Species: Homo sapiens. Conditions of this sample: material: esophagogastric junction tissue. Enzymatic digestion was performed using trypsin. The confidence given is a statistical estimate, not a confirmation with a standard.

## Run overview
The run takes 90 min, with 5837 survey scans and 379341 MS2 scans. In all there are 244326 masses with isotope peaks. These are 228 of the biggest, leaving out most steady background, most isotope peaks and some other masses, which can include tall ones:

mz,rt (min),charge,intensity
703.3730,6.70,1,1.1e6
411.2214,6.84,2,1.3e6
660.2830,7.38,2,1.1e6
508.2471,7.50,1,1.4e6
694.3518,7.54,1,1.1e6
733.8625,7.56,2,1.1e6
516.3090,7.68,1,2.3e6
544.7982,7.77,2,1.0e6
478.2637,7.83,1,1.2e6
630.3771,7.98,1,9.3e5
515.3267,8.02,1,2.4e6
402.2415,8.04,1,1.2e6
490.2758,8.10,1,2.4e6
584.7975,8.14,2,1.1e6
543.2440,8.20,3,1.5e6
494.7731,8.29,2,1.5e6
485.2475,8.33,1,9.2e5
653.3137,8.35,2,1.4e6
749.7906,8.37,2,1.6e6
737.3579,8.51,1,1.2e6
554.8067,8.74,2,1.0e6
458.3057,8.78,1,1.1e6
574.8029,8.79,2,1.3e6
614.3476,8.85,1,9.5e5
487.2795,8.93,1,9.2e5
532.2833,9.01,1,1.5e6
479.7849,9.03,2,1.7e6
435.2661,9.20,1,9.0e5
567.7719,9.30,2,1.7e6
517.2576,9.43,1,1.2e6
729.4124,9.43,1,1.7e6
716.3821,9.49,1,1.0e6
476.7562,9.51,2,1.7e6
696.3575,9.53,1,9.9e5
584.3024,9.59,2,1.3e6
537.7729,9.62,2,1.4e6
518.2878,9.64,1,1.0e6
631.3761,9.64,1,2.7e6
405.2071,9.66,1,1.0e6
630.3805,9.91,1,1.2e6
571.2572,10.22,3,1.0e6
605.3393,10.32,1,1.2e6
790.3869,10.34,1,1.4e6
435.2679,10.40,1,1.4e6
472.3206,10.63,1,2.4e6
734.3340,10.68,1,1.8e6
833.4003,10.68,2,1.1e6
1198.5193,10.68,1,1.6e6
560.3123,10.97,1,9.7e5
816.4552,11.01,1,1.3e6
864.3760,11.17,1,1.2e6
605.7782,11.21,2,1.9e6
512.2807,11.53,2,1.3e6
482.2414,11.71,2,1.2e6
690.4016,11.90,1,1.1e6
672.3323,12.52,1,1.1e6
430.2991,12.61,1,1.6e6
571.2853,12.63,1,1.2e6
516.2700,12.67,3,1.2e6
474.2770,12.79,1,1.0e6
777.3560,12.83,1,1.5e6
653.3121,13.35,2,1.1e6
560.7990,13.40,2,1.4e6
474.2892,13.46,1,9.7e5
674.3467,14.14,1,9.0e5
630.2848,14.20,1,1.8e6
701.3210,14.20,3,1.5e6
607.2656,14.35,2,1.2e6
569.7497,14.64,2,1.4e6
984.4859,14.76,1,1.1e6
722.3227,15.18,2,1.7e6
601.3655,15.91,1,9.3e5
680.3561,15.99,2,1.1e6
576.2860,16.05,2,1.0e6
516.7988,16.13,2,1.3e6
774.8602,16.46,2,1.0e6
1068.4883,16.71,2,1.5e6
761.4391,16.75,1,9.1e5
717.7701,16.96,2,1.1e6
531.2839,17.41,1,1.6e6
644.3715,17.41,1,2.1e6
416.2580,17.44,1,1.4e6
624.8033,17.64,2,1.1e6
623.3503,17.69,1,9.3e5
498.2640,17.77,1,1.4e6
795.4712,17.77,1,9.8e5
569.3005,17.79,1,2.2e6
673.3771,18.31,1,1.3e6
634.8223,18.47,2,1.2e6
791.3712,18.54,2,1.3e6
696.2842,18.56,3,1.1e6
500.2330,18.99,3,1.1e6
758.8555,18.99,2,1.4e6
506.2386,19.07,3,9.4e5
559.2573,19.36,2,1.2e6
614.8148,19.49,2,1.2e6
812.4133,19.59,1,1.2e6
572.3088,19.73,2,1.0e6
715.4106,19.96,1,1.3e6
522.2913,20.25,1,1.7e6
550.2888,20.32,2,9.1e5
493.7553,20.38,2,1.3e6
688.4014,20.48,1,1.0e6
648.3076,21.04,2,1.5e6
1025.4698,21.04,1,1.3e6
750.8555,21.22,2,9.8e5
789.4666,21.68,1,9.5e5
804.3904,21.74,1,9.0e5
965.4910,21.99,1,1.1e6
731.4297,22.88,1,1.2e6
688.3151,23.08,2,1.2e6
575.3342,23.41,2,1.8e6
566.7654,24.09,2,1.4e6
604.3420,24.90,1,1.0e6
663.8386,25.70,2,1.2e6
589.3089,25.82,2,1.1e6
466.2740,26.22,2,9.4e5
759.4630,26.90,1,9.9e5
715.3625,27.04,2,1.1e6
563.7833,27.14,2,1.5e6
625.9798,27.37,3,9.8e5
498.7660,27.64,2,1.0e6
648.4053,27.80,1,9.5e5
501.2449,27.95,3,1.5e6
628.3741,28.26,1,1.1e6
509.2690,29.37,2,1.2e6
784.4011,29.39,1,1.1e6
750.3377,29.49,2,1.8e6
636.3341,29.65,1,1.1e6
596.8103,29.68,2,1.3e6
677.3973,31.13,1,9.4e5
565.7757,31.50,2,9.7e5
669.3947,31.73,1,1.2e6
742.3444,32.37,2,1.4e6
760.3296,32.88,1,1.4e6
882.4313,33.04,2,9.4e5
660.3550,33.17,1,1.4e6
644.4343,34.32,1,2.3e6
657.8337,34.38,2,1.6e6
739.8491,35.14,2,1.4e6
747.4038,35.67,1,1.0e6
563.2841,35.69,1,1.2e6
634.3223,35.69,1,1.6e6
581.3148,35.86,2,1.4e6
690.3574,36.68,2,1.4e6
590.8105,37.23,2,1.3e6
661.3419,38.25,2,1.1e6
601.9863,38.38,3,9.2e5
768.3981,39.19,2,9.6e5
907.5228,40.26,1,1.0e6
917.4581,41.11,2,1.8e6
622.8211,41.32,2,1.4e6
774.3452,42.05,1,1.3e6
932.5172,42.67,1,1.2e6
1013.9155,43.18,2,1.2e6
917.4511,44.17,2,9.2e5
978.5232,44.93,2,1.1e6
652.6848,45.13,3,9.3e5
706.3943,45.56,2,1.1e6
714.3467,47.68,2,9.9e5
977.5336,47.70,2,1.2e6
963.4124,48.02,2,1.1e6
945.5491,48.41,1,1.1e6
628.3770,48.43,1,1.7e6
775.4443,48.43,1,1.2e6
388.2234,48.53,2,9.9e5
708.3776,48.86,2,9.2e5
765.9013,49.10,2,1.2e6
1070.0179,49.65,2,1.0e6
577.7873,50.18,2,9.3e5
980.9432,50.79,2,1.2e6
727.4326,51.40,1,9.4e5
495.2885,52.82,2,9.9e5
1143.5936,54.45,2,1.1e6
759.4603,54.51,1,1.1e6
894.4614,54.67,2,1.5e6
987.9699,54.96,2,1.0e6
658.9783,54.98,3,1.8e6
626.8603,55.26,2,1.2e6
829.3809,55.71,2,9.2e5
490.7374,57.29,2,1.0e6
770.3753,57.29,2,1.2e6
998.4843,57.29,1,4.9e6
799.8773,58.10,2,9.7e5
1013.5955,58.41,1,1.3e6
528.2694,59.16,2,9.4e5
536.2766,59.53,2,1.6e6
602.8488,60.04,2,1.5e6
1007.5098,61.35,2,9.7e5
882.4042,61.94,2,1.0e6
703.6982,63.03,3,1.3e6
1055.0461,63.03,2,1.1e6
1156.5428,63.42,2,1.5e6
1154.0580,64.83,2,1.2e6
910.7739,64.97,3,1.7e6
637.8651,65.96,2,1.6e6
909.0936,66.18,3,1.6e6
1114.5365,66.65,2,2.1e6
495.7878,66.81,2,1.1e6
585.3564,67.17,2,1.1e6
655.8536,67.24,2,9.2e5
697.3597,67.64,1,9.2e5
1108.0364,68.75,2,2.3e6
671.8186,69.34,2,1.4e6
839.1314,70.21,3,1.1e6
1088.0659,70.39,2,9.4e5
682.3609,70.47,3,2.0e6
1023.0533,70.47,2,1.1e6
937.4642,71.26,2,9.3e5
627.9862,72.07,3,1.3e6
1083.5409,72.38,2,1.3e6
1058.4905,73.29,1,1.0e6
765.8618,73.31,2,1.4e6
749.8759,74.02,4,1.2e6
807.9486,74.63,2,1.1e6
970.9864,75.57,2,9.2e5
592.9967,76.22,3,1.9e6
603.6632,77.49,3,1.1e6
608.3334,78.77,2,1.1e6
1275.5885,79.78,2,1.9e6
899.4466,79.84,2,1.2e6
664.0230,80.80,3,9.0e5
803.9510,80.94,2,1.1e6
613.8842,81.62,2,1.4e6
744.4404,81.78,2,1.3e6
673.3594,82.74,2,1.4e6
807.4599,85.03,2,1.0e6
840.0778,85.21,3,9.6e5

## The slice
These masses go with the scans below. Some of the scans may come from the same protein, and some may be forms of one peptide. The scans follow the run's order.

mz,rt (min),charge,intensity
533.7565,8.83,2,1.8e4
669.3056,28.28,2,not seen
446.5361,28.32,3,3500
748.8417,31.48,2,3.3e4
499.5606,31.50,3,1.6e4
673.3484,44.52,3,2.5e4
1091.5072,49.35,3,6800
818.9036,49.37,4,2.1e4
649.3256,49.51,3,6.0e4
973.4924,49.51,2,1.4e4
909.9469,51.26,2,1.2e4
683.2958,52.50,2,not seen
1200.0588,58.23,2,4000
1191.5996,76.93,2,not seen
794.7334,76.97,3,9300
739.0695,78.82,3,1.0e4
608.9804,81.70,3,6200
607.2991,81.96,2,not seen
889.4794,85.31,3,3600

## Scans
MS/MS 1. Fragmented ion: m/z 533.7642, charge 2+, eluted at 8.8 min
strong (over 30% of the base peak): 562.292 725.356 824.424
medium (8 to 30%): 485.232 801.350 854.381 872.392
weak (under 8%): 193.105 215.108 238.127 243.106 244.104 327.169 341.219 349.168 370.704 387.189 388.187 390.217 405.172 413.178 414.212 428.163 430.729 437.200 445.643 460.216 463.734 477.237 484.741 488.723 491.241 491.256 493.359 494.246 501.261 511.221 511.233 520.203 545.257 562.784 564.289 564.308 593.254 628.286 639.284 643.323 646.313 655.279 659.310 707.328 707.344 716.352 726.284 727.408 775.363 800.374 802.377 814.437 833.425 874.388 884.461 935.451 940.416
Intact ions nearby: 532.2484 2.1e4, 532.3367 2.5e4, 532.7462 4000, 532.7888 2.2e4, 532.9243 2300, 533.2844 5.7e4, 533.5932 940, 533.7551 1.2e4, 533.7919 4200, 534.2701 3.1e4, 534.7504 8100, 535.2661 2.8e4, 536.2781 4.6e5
Peak labels: y4 491.26, y5 +A 562.29, y6 +Y 725.36, y7 +V 824.42, b3 +GGQ 243.11, y6-H2O 707.34, y8-NH3 935.45, b7-H2O 659.31
Likeliest peptide: GGQVYATNTR
Assignment confidence: 99%
Not ruled out: none
Source protein: Protein transport protein Sec24D (SEC24D, O94855)

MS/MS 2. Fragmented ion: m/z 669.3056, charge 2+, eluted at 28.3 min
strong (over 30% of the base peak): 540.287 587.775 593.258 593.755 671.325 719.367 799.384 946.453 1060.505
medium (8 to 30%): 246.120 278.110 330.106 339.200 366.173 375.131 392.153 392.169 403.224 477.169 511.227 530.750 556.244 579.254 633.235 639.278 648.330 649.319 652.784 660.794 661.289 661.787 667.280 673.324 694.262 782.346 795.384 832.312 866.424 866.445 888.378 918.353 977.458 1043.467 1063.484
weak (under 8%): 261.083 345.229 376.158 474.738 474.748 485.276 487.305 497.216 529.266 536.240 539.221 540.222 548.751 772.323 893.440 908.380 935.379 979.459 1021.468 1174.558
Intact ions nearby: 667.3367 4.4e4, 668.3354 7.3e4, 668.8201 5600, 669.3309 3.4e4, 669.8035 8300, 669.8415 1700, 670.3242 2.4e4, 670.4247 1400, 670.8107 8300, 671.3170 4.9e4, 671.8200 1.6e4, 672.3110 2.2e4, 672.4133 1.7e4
Peak labels: y3 +LDR 403.22, y4 +H 540.29, y5 +M 671.33, y6 +Q 799.38, y7 +F 946.45, y8 +N 1060.51, y8++ 530.75, y9++ +N 587.78, b2 +YN 278.11, b3 +N 392.15, b4 +F 539.22, b5 +Q 667.28, b7 +MH 935.38, y6-NH3 782.35, y8-NH3 1043.47, y9-NH3++ 579.25, b2-NH3 261.08, b3-NH3 375.13, b7-NH3 918.35, a4 511.23, precursor-NH3++ 660.79, int. HLD 366.17, int. NNF 376.16, int. MHLD 497.22, precursor-NH3++ isotope 661.29, precursor-NH3++ 2nd isotope 661.79
Likeliest peptide: YNNFQMHLDR
Assignment confidence: 99%
Not ruled out: none
Source protein: Protein transport protein Sec24D (SEC24D, O94855)

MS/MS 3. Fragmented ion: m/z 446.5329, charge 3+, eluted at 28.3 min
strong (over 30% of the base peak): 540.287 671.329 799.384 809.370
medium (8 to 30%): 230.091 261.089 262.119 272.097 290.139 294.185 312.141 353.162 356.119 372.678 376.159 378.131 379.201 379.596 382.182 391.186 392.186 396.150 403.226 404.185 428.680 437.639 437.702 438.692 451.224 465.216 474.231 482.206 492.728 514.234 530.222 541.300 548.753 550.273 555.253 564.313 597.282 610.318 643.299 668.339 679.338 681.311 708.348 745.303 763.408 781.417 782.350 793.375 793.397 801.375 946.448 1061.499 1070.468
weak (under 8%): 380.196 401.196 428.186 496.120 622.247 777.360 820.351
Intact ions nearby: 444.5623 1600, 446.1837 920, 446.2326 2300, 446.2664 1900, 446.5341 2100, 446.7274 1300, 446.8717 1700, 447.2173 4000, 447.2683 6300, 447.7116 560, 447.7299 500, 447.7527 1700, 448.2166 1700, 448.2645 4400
Same neutral mass as scan 2, at another charge and at about the same time. The peaks in common include scan 2's y3, y4, y5, y6 and y7.
Peak labels: y3 +LDR 403.23, y4 +H 540.29, y5 +M 671.33, y6 +Q 799.38, y7 +F 946.45, y9+++ +NN 392.19, y6-NH3 782.35, y6-H2O++ 391.19, y7-NH3++ 465.22, b2-NH3 261.09, int. NNF 376.16
Likeliest peptide: YNNFQMHLDR
Assignment confidence: 98%
Not ruled out: none
Source protein: Protein transport protein Sec24D (SEC24D, O94855)

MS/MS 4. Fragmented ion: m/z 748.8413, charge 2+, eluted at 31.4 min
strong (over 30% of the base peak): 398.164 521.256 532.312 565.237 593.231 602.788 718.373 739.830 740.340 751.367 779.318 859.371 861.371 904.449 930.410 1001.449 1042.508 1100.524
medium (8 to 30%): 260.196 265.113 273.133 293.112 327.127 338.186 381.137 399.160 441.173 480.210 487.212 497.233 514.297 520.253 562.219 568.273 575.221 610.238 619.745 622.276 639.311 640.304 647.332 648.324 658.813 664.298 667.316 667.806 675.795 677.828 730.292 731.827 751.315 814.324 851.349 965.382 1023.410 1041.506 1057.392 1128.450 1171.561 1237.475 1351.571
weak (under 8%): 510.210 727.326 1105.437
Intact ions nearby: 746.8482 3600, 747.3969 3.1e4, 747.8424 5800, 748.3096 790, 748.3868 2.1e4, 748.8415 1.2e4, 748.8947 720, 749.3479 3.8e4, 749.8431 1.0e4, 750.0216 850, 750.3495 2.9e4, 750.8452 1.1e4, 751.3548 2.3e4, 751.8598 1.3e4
Peak labels: y2 +IK 260.20, y5 +GTN 532.31, y6 +D 647.33, y7 +A 718.37, y8 +W 904.45, y9 +H 1041.51, y9++ 521.26, y10++ +Y 602.79, y11++ +E 667.32, b2 +YE 293.11, b4 +YH 593.23, b5 +W 779.32, b7 +AD 965.38, b9++ +GT 562.22, b10 +N 1237.48, b11++ +I 675.80, y5-H2O 514.30, b4-H2O 575.22, b9-H2O 1105.44, b10-H2O++ 610.24, a2 265.11, a4 565.24, a5 751.32, precursor-H2O++ 739.83, precursor-NH3++ 740.34, int. HWAD 510.21
Likeliest peptide: YEYHWADGTNIK
Assignment confidence: 99%
Not ruled out: none
Source protein: MOB kinase activator 1A (MOB1A, Q9H8S9) (or a close relative)
Probable second peptide in the scan: NPDAVAAPYC(cam)YTR, 2+, precursor 749.34. Ions: b3 327.13, b4 398.16, b5 497.23, b6 568.27, b7 639.31, y6 859.37, y7 930.41, y8 1001.45

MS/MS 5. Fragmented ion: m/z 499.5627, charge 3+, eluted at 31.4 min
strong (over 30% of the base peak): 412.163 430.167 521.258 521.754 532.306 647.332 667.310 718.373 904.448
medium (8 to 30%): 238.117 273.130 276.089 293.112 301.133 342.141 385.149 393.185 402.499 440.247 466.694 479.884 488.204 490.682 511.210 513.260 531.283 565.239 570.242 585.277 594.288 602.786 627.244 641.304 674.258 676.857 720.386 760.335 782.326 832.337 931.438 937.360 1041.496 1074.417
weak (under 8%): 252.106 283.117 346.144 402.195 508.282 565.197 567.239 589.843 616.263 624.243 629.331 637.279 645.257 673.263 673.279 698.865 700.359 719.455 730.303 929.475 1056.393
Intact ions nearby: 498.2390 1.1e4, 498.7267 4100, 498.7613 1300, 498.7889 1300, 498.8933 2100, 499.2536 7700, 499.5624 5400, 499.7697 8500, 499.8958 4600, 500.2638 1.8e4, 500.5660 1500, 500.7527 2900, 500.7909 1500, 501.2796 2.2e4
The same neutral mass as scan 4, at another charge and at about the same time. Recurring here: scan 4's b2, y5, y6, y7, y8, y9++, y10++ and y11++.
Peak labels: y5 532.31, y6 +D 647.33, y7 +A 718.37, y8 +W 904.45, y9++ +H 521.26, y10++ +Y 602.79, y10+++ 402.20, y11++ +E 667.31, b2 +YE 293.11, y7-H2O 700.36, b6-H2O 832.34, int. EYH-H2O 412.16, int. EYH 430.17, y9++ isotope 521.75
Likeliest peptide: YEYHWADGTNIK
Assignment confidence: 99%
Not ruled out: none
Source protein: MOB kinase activator 1A (MOB1A, Q9H8S9) (or a close relative)

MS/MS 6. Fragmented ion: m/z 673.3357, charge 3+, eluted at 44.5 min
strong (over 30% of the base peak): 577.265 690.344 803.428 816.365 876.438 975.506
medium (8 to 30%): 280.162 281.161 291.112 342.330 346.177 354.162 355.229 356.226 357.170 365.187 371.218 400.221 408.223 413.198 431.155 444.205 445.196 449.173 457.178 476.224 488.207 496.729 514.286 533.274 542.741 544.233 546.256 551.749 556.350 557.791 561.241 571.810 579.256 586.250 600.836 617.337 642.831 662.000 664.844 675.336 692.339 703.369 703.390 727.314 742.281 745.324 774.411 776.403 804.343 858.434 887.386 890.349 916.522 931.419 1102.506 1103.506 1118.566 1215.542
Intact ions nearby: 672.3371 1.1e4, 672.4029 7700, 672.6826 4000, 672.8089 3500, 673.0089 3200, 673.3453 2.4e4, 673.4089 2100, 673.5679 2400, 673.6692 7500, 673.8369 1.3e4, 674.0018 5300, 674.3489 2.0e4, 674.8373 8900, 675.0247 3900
Peak labels: y3 +SMK 365.19, y5 +PD 577.27, y6 +L 690.34, y7 +I 803.43, y8 +L 916.52, b5 561.24, b7 +PS 745.32, b8 +A 816.37, b9++ +A 444.21, b11 +SQ 1102.51, b11++ 551.75, b13++ +LI 664.84, y9-NH3++ 514.29, y10-NH3++ 557.79, b4-NH3 457.18, b7-H2O 727.31, b11-H2O++ 542.74, int. ASQL 400.22
Likeliest peptide: KNC(cam)ASPSAASQLILPDSMK
Assignment confidence: 99%
Not ruled out: none
Source protein: Protein transport protein Sec24D (SEC24D, O94855)

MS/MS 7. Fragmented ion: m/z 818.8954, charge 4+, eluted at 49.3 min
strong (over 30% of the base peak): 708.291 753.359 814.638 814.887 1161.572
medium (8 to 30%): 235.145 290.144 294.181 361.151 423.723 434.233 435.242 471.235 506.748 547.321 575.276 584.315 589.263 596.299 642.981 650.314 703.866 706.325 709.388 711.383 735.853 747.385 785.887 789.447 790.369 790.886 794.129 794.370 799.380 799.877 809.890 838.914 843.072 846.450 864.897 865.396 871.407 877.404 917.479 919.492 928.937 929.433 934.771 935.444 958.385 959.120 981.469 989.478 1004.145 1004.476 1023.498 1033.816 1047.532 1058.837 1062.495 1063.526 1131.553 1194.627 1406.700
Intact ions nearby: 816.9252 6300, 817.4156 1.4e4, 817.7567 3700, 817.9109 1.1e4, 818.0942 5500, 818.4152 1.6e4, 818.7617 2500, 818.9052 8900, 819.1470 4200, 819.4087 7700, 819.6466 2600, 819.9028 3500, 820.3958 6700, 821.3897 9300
Peak labels: y2 +FK 294.18, y5 +NTS 596.30, y6 +L 709.39, y7 +H 846.45, y7++ 423.72, y8 +A 917.48, y18++ 1062.50, y23+++ 934.77, y25+++ +AH 1004.15, y25++++ 753.36, b4 471.24, b5 +I 584.32, b6 +Y 747.39, b8++ +HQ 506.75, b9++ +H 575.28, b11++ +FD 706.33, b13++ +SV 799.38, b14++ +M 864.90, b15++ +Q 928.94, y5-NH3++ 290.14, b9-H2O 1131.55, b13-H2O++ 790.37, a2 235.15, precursor-NH3++++ 814.64, precursor-NH3++++ isotope 814.89, b14++ isotope 865.40, b15++ isotope 929.43, y25+++ isotope 1004.48
Likeliest peptide: VYAHIYHQHFDSVMQLQEEAHLNTSFK
Assignment confidence: 99%
Not ruled out: none
Source protein: MOB kinase activator 1A (MOB1A, Q9H8S9)
Probable second peptide in the scan: TQMLDQEELLASTR, 2+, precursor 817.90. Ions: b3 361.15, y4 434.23, y5 547.32, b5 589.26, y7 789.45, y10 1161.57

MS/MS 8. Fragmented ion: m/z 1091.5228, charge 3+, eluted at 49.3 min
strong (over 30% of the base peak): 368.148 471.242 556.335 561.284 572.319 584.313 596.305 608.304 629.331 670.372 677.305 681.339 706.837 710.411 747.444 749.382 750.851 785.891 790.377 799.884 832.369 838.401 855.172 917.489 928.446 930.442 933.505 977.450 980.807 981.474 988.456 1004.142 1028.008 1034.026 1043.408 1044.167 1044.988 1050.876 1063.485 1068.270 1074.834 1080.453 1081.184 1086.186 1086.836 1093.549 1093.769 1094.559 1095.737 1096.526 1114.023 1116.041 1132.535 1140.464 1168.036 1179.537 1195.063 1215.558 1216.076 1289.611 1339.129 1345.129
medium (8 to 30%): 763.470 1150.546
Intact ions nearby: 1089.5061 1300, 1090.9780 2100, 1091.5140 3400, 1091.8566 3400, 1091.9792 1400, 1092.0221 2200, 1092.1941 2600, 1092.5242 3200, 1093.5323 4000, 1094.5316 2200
The same neutral mass as scan 7, in a different charge state and at about the same time. Recurring here: that scan's b4, b5, y5, y8 and y25+++.
Peak labels: y5 596.31, y8 +AHL 917.49, y14++ 838.40, y20++ 1195.06, y22++ +YH 1345.13, y25+++ +AHI 1004.14, b4 471.24, b5 +I 584.31, b18++ 1114.02, b22++ 1339.13, b9-NH3 1132.54, b13-H2O++ 790.38
Likeliest peptide: VYAHIYHQHFDSVMQLQEEAHLNTSFK
Assignment confidence: 90%
Not ruled out: none
Source protein: MOB kinase activator 1A (MOB1A, Q9H8S9)

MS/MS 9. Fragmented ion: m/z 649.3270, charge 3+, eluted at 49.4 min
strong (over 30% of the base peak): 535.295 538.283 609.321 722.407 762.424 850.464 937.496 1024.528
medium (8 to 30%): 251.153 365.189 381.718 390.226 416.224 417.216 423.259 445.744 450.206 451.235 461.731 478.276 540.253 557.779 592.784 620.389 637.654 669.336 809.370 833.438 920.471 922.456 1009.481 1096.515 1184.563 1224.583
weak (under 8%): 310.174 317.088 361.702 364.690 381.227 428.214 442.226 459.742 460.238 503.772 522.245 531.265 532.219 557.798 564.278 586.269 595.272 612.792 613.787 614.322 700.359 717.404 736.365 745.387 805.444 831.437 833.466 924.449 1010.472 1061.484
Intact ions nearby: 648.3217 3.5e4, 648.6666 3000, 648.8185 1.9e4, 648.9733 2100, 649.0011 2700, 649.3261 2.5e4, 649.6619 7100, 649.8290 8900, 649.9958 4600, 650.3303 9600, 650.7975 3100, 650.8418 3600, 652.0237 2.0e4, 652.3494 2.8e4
Peak labels: y2 +YK 310.17, y3 +L 423.26, y4 +D 538.28, y5 +A 609.32, y6 +L 722.41, y6++ 361.70, y7 +Q 850.46, y8 +S 937.50, y9 +S 1024.53, y10 +C(cam) 1184.56, y10++ 592.78, b2 +IH 251.15, b3 +N 365.19, b4 +L 478.28, b5 +G 535.30, b7 +LN 762.42, b7++ 381.72, b8 +C(cam) 922.46, b8++ 461.73, b9 +S 1009.48, b10 +S 1096.52, b11 +Q 1224.58, b11++ 612.79, b12++ +L 669.34, y7-NH3 833.44, y7-NH3++ 417.22, y8-NH3 920.47, b7-NH3 745.39, b10-NH3++ 540.25, int. QLAD 428.21
Likeliest peptide: IHNLGLNC(cam)SSQLADLYK
Assignment confidence: 99%
Not ruled out: none
Source protein: Protein transport protein Sec24D (SEC24D, O94855)

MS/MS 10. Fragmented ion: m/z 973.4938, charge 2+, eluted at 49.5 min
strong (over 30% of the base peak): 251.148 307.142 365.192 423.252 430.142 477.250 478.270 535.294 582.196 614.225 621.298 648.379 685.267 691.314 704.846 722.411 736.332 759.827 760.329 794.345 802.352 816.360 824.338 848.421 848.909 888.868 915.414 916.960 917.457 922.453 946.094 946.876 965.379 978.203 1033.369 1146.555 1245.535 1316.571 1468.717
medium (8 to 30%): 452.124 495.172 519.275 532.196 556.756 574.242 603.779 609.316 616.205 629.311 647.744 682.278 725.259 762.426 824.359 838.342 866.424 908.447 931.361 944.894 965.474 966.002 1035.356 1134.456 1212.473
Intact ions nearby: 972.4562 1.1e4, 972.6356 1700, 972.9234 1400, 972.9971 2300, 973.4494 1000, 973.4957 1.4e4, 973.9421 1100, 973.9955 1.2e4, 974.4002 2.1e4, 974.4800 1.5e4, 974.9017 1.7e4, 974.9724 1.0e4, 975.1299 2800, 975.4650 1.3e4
Same neutral mass as scan 9, in a different charge state and at about the same time. The peaks in common include scan 9's b2, b3, b4, b5, b7, b8, y5 and y6.
Peak labels: y5 609.32, y6 +L 722.41, y13 1468.72, y15++ +NL 848.42, y16++ +H 916.96, b2 +IH 251.15, b3 +N 365.19, b4 +L 478.27, b5 +G 535.29, b6 +L 648.38, b7 +N 762.43, b8 +C(cam) 922.45, b13++ 704.85, y16-NH3++ 908.45, b11-H2O++ 603.78, y16++ isotope 917.46
Likeliest peptide: IHNLGLNC(cam)SSQLADLYK
Assignment confidence: 99%
Not ruled out: none
Source protein: Protein transport protein Sec24D (SEC24D, O94855)
Probable second peptide in the scan: ESLQDTQPVGVLVDC(cam)C(cam)K, 2+, precursor 974.46. Ions: y2 307.14, y4 582.20, y6 794.35, b7 802.35, y10 1146.56

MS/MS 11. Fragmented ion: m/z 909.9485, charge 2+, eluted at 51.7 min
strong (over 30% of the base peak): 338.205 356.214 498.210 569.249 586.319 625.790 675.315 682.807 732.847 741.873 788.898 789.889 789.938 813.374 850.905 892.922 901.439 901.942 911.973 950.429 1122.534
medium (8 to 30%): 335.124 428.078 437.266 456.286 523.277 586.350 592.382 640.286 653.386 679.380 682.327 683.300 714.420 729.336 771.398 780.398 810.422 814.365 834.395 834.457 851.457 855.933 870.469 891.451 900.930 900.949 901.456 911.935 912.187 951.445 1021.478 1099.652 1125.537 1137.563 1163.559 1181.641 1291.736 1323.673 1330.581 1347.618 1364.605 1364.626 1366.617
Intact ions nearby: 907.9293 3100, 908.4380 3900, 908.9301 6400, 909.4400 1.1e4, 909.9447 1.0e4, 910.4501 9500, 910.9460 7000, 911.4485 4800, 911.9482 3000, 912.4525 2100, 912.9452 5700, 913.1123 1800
Peak labels: y3 +C(cam)YR 498.21, y4 +A 569.25, y5 +L 682.33, y6 +M 813.37, y7 +H 950.43, y8 +A 1021.48, y9 +T 1122.53, y10++ +Q 625.79, y11 +N 1364.63, y11++ 682.81, y13++ +LV 788.90, b3 +EIL 356.21, b10 1137.56, y11-NH3 1347.62, b3-H2O 338.21, b6-H2O 679.38, b8-H2O 851.46, b13-NH3++ 732.85, precursor-H2O++ 900.95, precursor-NH3++ 901.44, precursor-H2O++ isotope 901.46
Likeliest peptide: EILVNQTAHMLAC(cam)YR
Assignment confidence: 99%
Not ruled out: none
Source protein: Protein transport protein Sec24D (SEC24D, O94855)

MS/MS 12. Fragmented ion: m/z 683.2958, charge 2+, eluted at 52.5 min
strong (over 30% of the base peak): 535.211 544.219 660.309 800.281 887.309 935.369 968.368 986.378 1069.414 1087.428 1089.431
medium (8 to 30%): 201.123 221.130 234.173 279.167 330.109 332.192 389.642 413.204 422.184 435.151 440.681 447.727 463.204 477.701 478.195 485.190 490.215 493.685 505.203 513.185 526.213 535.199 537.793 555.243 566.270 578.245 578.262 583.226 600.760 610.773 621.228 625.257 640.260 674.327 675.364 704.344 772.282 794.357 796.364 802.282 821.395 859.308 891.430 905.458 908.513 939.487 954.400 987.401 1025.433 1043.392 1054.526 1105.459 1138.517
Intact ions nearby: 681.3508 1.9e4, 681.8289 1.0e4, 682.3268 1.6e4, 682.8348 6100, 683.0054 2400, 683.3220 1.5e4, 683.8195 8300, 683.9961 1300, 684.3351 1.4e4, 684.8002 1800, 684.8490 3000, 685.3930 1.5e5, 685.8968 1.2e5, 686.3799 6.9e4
Peak labels: y2 +LF 279.17, b5 583.23, b6 +G 640.26, b7 +C(cam) 800.28, b8 +S 887.31, b9 +V 986.38, b9++ 493.69, b10 +T 1087.43, b10++ 544.22, b11++ +L 600.76, b8-H2O++ 435.15, b9-H2O 968.37, b10-H2O 1069.41, b10-H2O++ 535.21, a7 772.28, int. VT 201.12
Likeliest peptide: DC(cam)VAHGC(cam)SVTLF
Assignment confidence: 99%
Not ruled out: none
Source protein: Protein transport protein Sec24D (SEC24D, O94855)

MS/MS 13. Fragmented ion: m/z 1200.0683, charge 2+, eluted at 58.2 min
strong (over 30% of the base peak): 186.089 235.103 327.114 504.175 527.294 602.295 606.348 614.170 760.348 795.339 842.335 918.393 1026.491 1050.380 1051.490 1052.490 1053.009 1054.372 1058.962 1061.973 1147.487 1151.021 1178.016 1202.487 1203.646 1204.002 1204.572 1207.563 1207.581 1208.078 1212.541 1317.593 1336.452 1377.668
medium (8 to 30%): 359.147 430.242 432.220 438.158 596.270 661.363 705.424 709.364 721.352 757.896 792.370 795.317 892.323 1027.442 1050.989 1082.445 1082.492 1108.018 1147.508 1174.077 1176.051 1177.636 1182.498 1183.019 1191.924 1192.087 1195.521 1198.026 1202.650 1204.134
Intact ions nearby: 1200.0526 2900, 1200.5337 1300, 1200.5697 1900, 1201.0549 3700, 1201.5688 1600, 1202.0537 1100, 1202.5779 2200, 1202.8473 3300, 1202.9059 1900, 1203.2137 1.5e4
Peak labels: y4 430.24, y6 +GN(deam) 602.30, y19++ 1050.99, b2 +GQ 186.09, b7 705.42, y19++ isotope 1051.49
Likeliest peptide: GQIPPLVTTDC(cam)MIQDQGN(deam)ASPR
Assignment confidence: 30%
Not ruled out: none
Source protein: Protein transport protein Sec24D (SEC24D, O94855), if the peptide is right

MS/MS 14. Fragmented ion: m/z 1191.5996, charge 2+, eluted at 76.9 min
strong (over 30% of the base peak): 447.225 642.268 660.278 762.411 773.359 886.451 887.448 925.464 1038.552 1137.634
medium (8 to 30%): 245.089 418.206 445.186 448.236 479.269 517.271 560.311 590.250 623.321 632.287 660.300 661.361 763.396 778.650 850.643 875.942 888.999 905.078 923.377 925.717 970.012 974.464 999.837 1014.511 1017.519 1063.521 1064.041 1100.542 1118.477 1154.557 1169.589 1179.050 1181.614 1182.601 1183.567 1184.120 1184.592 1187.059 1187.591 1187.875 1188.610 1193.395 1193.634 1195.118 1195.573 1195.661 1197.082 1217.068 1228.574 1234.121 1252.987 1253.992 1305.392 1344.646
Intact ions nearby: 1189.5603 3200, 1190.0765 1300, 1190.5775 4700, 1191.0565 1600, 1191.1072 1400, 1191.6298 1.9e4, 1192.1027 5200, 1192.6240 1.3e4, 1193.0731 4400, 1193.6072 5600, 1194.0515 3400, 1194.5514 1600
Peak labels: y4 447.23, y5 +I 560.31, y6 +T 661.36, y7 +T 762.41, y8 +Y 925.46, y9 +L 1038.55, y10 +V 1137.63, b4 445.19, b7 +SGA 660.28, b8 +L 773.36, b9 +I 886.45, b10 +Q 1014.51, b13 +C(cam)AV 1344.65, b7-H2O 642.27, b12-NH3 1228.57, a7 632.29, precursor-H2O++ 1182.60
Likeliest peptide: LSEDSGALIQC(cam)AVLYTTISGQR
Assignment confidence: 99%
Not ruled out: none
Source protein: Protein transport protein Sec24D (SEC24D, O94855)

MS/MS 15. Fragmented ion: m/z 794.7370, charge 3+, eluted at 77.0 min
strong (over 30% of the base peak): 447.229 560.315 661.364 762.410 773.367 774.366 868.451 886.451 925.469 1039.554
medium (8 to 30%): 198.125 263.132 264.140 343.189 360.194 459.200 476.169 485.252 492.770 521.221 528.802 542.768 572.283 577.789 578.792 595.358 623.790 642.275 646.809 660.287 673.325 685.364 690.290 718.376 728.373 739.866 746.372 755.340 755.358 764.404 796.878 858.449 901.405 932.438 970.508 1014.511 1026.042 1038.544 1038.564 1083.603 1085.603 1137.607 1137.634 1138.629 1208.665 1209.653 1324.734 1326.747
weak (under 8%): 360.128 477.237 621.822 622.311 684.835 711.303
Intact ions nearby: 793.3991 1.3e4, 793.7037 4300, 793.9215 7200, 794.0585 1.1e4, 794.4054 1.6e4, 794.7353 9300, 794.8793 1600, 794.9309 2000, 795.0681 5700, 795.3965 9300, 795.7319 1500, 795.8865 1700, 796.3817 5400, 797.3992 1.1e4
Same neutral mass as scan 14, at another charge and at about the same time. The peaks in common include that scan's b10, y4, y5, y6, y7, y8, y9 and y10.
Peak labels: y4 447.23, y5 +I 560.32, y6 +T 661.36, y7 +T 762.41, y8 +Y 925.47, y9 +L 1038.56, y10 +V 1137.63, y11 +A 1208.67, b7 660.29, b8 +L 773.37, b9 +I 886.45, b10 +Q 1014.51, b7-H2O 642.28, b8-H2O 755.36, int. QC(cam)AV 459.20, y10 isotope 1138.63
Likeliest peptide: LSEDSGALIQC(cam)AVLYTTISGQR
Assignment confidence: 99%
Not ruled out: none
Source protein: Protein transport protein Sec24D (SEC24D, O94855)

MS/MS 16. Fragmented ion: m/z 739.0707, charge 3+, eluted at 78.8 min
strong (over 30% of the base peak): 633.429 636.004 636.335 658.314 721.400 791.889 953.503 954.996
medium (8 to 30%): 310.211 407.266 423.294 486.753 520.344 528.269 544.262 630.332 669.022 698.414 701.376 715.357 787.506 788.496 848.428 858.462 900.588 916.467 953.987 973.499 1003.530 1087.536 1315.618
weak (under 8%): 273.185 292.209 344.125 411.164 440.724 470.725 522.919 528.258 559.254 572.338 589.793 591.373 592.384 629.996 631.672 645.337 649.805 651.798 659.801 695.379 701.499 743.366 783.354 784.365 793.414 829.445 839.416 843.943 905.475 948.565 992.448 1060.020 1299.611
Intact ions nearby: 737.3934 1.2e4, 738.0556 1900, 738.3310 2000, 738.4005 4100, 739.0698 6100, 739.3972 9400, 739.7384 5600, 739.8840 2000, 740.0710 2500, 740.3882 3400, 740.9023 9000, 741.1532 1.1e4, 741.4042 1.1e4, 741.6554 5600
Peak labels: y6 721.40, y7 +H 858.46, y8++ +N 486.75, b3 +IPV 310.21, b4 +P 407.27, b5 +I 520.34, b6 +L 633.43, b8 +PG 787.51, b9 +L 900.59, y15-NH3++ 839.42, b17-H2O++ 905.48
Likeliest peptide: IPVPILPGLPMNNHGNYIVR via the M+1 peak
Assignment confidence: 85%
Not ruled out: none
Source protein: Electron transfer flavoprotein-ubiquinone oxidoreductase, mitochondrial (ETFDH, Q16134)

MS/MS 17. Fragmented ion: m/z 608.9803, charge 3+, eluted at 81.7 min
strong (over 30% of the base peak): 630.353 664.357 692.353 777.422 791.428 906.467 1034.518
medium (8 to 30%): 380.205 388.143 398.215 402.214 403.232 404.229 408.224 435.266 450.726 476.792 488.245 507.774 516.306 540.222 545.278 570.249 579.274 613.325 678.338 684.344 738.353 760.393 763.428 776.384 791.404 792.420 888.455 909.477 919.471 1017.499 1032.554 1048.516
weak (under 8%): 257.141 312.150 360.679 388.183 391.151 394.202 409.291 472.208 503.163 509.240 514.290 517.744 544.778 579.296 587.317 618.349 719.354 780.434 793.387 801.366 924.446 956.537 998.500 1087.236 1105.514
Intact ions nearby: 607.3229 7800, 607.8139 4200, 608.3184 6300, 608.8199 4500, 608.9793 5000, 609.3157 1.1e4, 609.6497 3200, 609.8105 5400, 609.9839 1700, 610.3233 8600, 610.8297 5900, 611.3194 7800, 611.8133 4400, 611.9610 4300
Peak labels: y3 +IDR 403.23, y4 +L 516.31, y5 +N 630.35, y6 +F 777.42, y7 +E 906.47, y8 +Q 1034.52, b3 +HFI 398.22, b4 +F 545.28, b5 +F 692.35, b6 +V 791.43, b7 +Q 919.47, b8 +E 1048.52, y5-NH3 613.33, y6-NH3 760.39, y7-H2O 888.46, y8-NH3 1017.50, b3-H2O 380.21, a2 257.14, a5 664.36, a6 763.43, int. FIF 408.22
Likeliest peptide: HFIFFVQEFNLIDR
Assignment confidence: 99%
Not ruled out: none
Source protein: MOB kinase activator 1A (MOB1A, Q9H8S9) (or a close relative)

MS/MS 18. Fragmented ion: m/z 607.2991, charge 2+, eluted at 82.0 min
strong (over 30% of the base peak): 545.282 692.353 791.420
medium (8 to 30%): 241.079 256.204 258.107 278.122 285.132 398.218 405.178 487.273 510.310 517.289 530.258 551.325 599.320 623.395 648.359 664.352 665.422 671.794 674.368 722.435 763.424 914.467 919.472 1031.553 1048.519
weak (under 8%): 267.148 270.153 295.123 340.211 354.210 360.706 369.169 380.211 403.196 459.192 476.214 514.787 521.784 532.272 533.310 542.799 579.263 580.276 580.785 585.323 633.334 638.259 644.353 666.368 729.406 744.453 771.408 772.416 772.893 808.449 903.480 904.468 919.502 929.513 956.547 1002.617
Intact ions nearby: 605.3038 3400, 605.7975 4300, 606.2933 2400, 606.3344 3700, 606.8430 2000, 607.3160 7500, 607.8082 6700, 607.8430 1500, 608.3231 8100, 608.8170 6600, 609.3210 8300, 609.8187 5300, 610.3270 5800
Relative to scan 17, the neutral mass is about 611.34 Da lighter. The peaks in common include that scan's b3, b4, b5, b6, b7 and b8. Shifted by that mass: scan 17's y7 to 295.12 (y2 here).
Peak labels: y2 +EF 295.12, b2 +HF 285.13, b3 +I 398.22, b4 +F 545.28, b5 +F 692.35, b6 +V 791.42, b7 +Q 919.47, b8 +E 1048.52, y3-H2O 405.18, b3-H2O 380.21, a4 517.29, a5 664.35, a6 763.42
Likeliest peptide: HFIFFVQEF
Assignment confidence: 99%
Not ruled out: none
Source protein: MOB kinase activator 1A (MOB1A, Q9H8S9) (or a close relative)

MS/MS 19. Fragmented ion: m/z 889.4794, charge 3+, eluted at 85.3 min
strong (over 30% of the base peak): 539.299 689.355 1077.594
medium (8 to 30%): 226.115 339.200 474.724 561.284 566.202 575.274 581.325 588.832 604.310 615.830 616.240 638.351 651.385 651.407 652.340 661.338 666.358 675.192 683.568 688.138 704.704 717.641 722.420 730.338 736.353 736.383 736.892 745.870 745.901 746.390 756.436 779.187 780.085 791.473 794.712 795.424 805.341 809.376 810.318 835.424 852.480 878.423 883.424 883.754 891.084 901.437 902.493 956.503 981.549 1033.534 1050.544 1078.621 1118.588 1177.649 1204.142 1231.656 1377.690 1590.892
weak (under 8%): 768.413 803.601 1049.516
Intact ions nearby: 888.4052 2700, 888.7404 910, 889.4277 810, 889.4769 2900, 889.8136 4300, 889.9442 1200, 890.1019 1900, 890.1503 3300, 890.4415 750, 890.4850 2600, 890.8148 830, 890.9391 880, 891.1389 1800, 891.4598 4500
Peak labels: y5 581.33, y6 +G 638.35, y8 +LT 852.48, y10 +PQ 1077.59, y10++ 539.30, y11++ +V 588.83, b6 736.35, b7 +V 835.42, b9 +DV 1049.52, b13 1377.69, int. PQL 339.20
Likeliest peptide: LFPSQYVDVASLGLVPQLTGGTLYK
Assignment confidence: 90%
Not ruled out: none
Source protein: Protein transport protein Sec24D (SEC24D, O94855)

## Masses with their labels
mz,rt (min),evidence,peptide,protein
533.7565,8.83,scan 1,GGQVYATNTR,SEC24D
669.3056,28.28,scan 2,YNNFQMHLDR,SEC24D
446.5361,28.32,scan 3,YNNFQMHLDR,SEC24D
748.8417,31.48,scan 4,YEYHWADGTNIK,MOB1A (or a close relative)
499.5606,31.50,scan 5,YEYHWADGTNIK,MOB1A (or a close relative)
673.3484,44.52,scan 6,KNC(cam)ASPSAASQLILPDSMK,SEC24D
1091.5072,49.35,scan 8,VYAHIYHQHFDSVMQLQEEAHLNTSFK,MOB1A
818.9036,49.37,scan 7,VYAHIYHQHFDSVMQLQEEAHLNTSFK,MOB1A
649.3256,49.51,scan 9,IHNLGLNC(cam)SSQLADLYK,SEC24D
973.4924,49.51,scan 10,IHNLGLNC(cam)SSQLADLYK,SEC24D
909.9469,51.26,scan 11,EILVNQTAHMLAC(cam)YR,SEC24D
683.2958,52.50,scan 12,DC(cam)VAHGC(cam)SVTLF,SEC24D
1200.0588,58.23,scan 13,GQIPPLVTTDC(cam)MIQDQGN(deam)ASPR (only a guess),"SEC24D, if the peptide is right"
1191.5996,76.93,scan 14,LSEDSGALIQC(cam)AVLYTTISGQR,SEC24D
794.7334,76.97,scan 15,LSEDSGALIQC(cam)AVLYTTISGQR,SEC24D
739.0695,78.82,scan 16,IPVPILPGLPMNNHGNYIVR via the M+1 peak,ETFDH
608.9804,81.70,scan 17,HFIFFVQEFNLIDR,MOB1A (or a close relative)
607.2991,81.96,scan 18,HFIFFVQEF,MOB1A (or a close relative)
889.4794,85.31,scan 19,LFPSQYVDVASLGLVPQLTGGTLYK,SEC24D

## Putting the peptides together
- Scans 1, 2, 3, 6, 9, 10, 11, 12, 14, 15 and 19: 8 peptides of Protein transport protein Sec24D (SEC24D, O94855). These scans cover residues 279-288, 624-670, 737-758, 762-778 and 807-840 of its 1032 residues. Scan 13 may belong here too.
- Scans 4, 5, 7, 8, 17 and 18: 4 peptides of MOB kinase activator 1A (MOB1A, Q9H8S9). These scans cover residues 93-104 and 158-198 of its 216 residues. 3 of the peptides could also come from a close relative.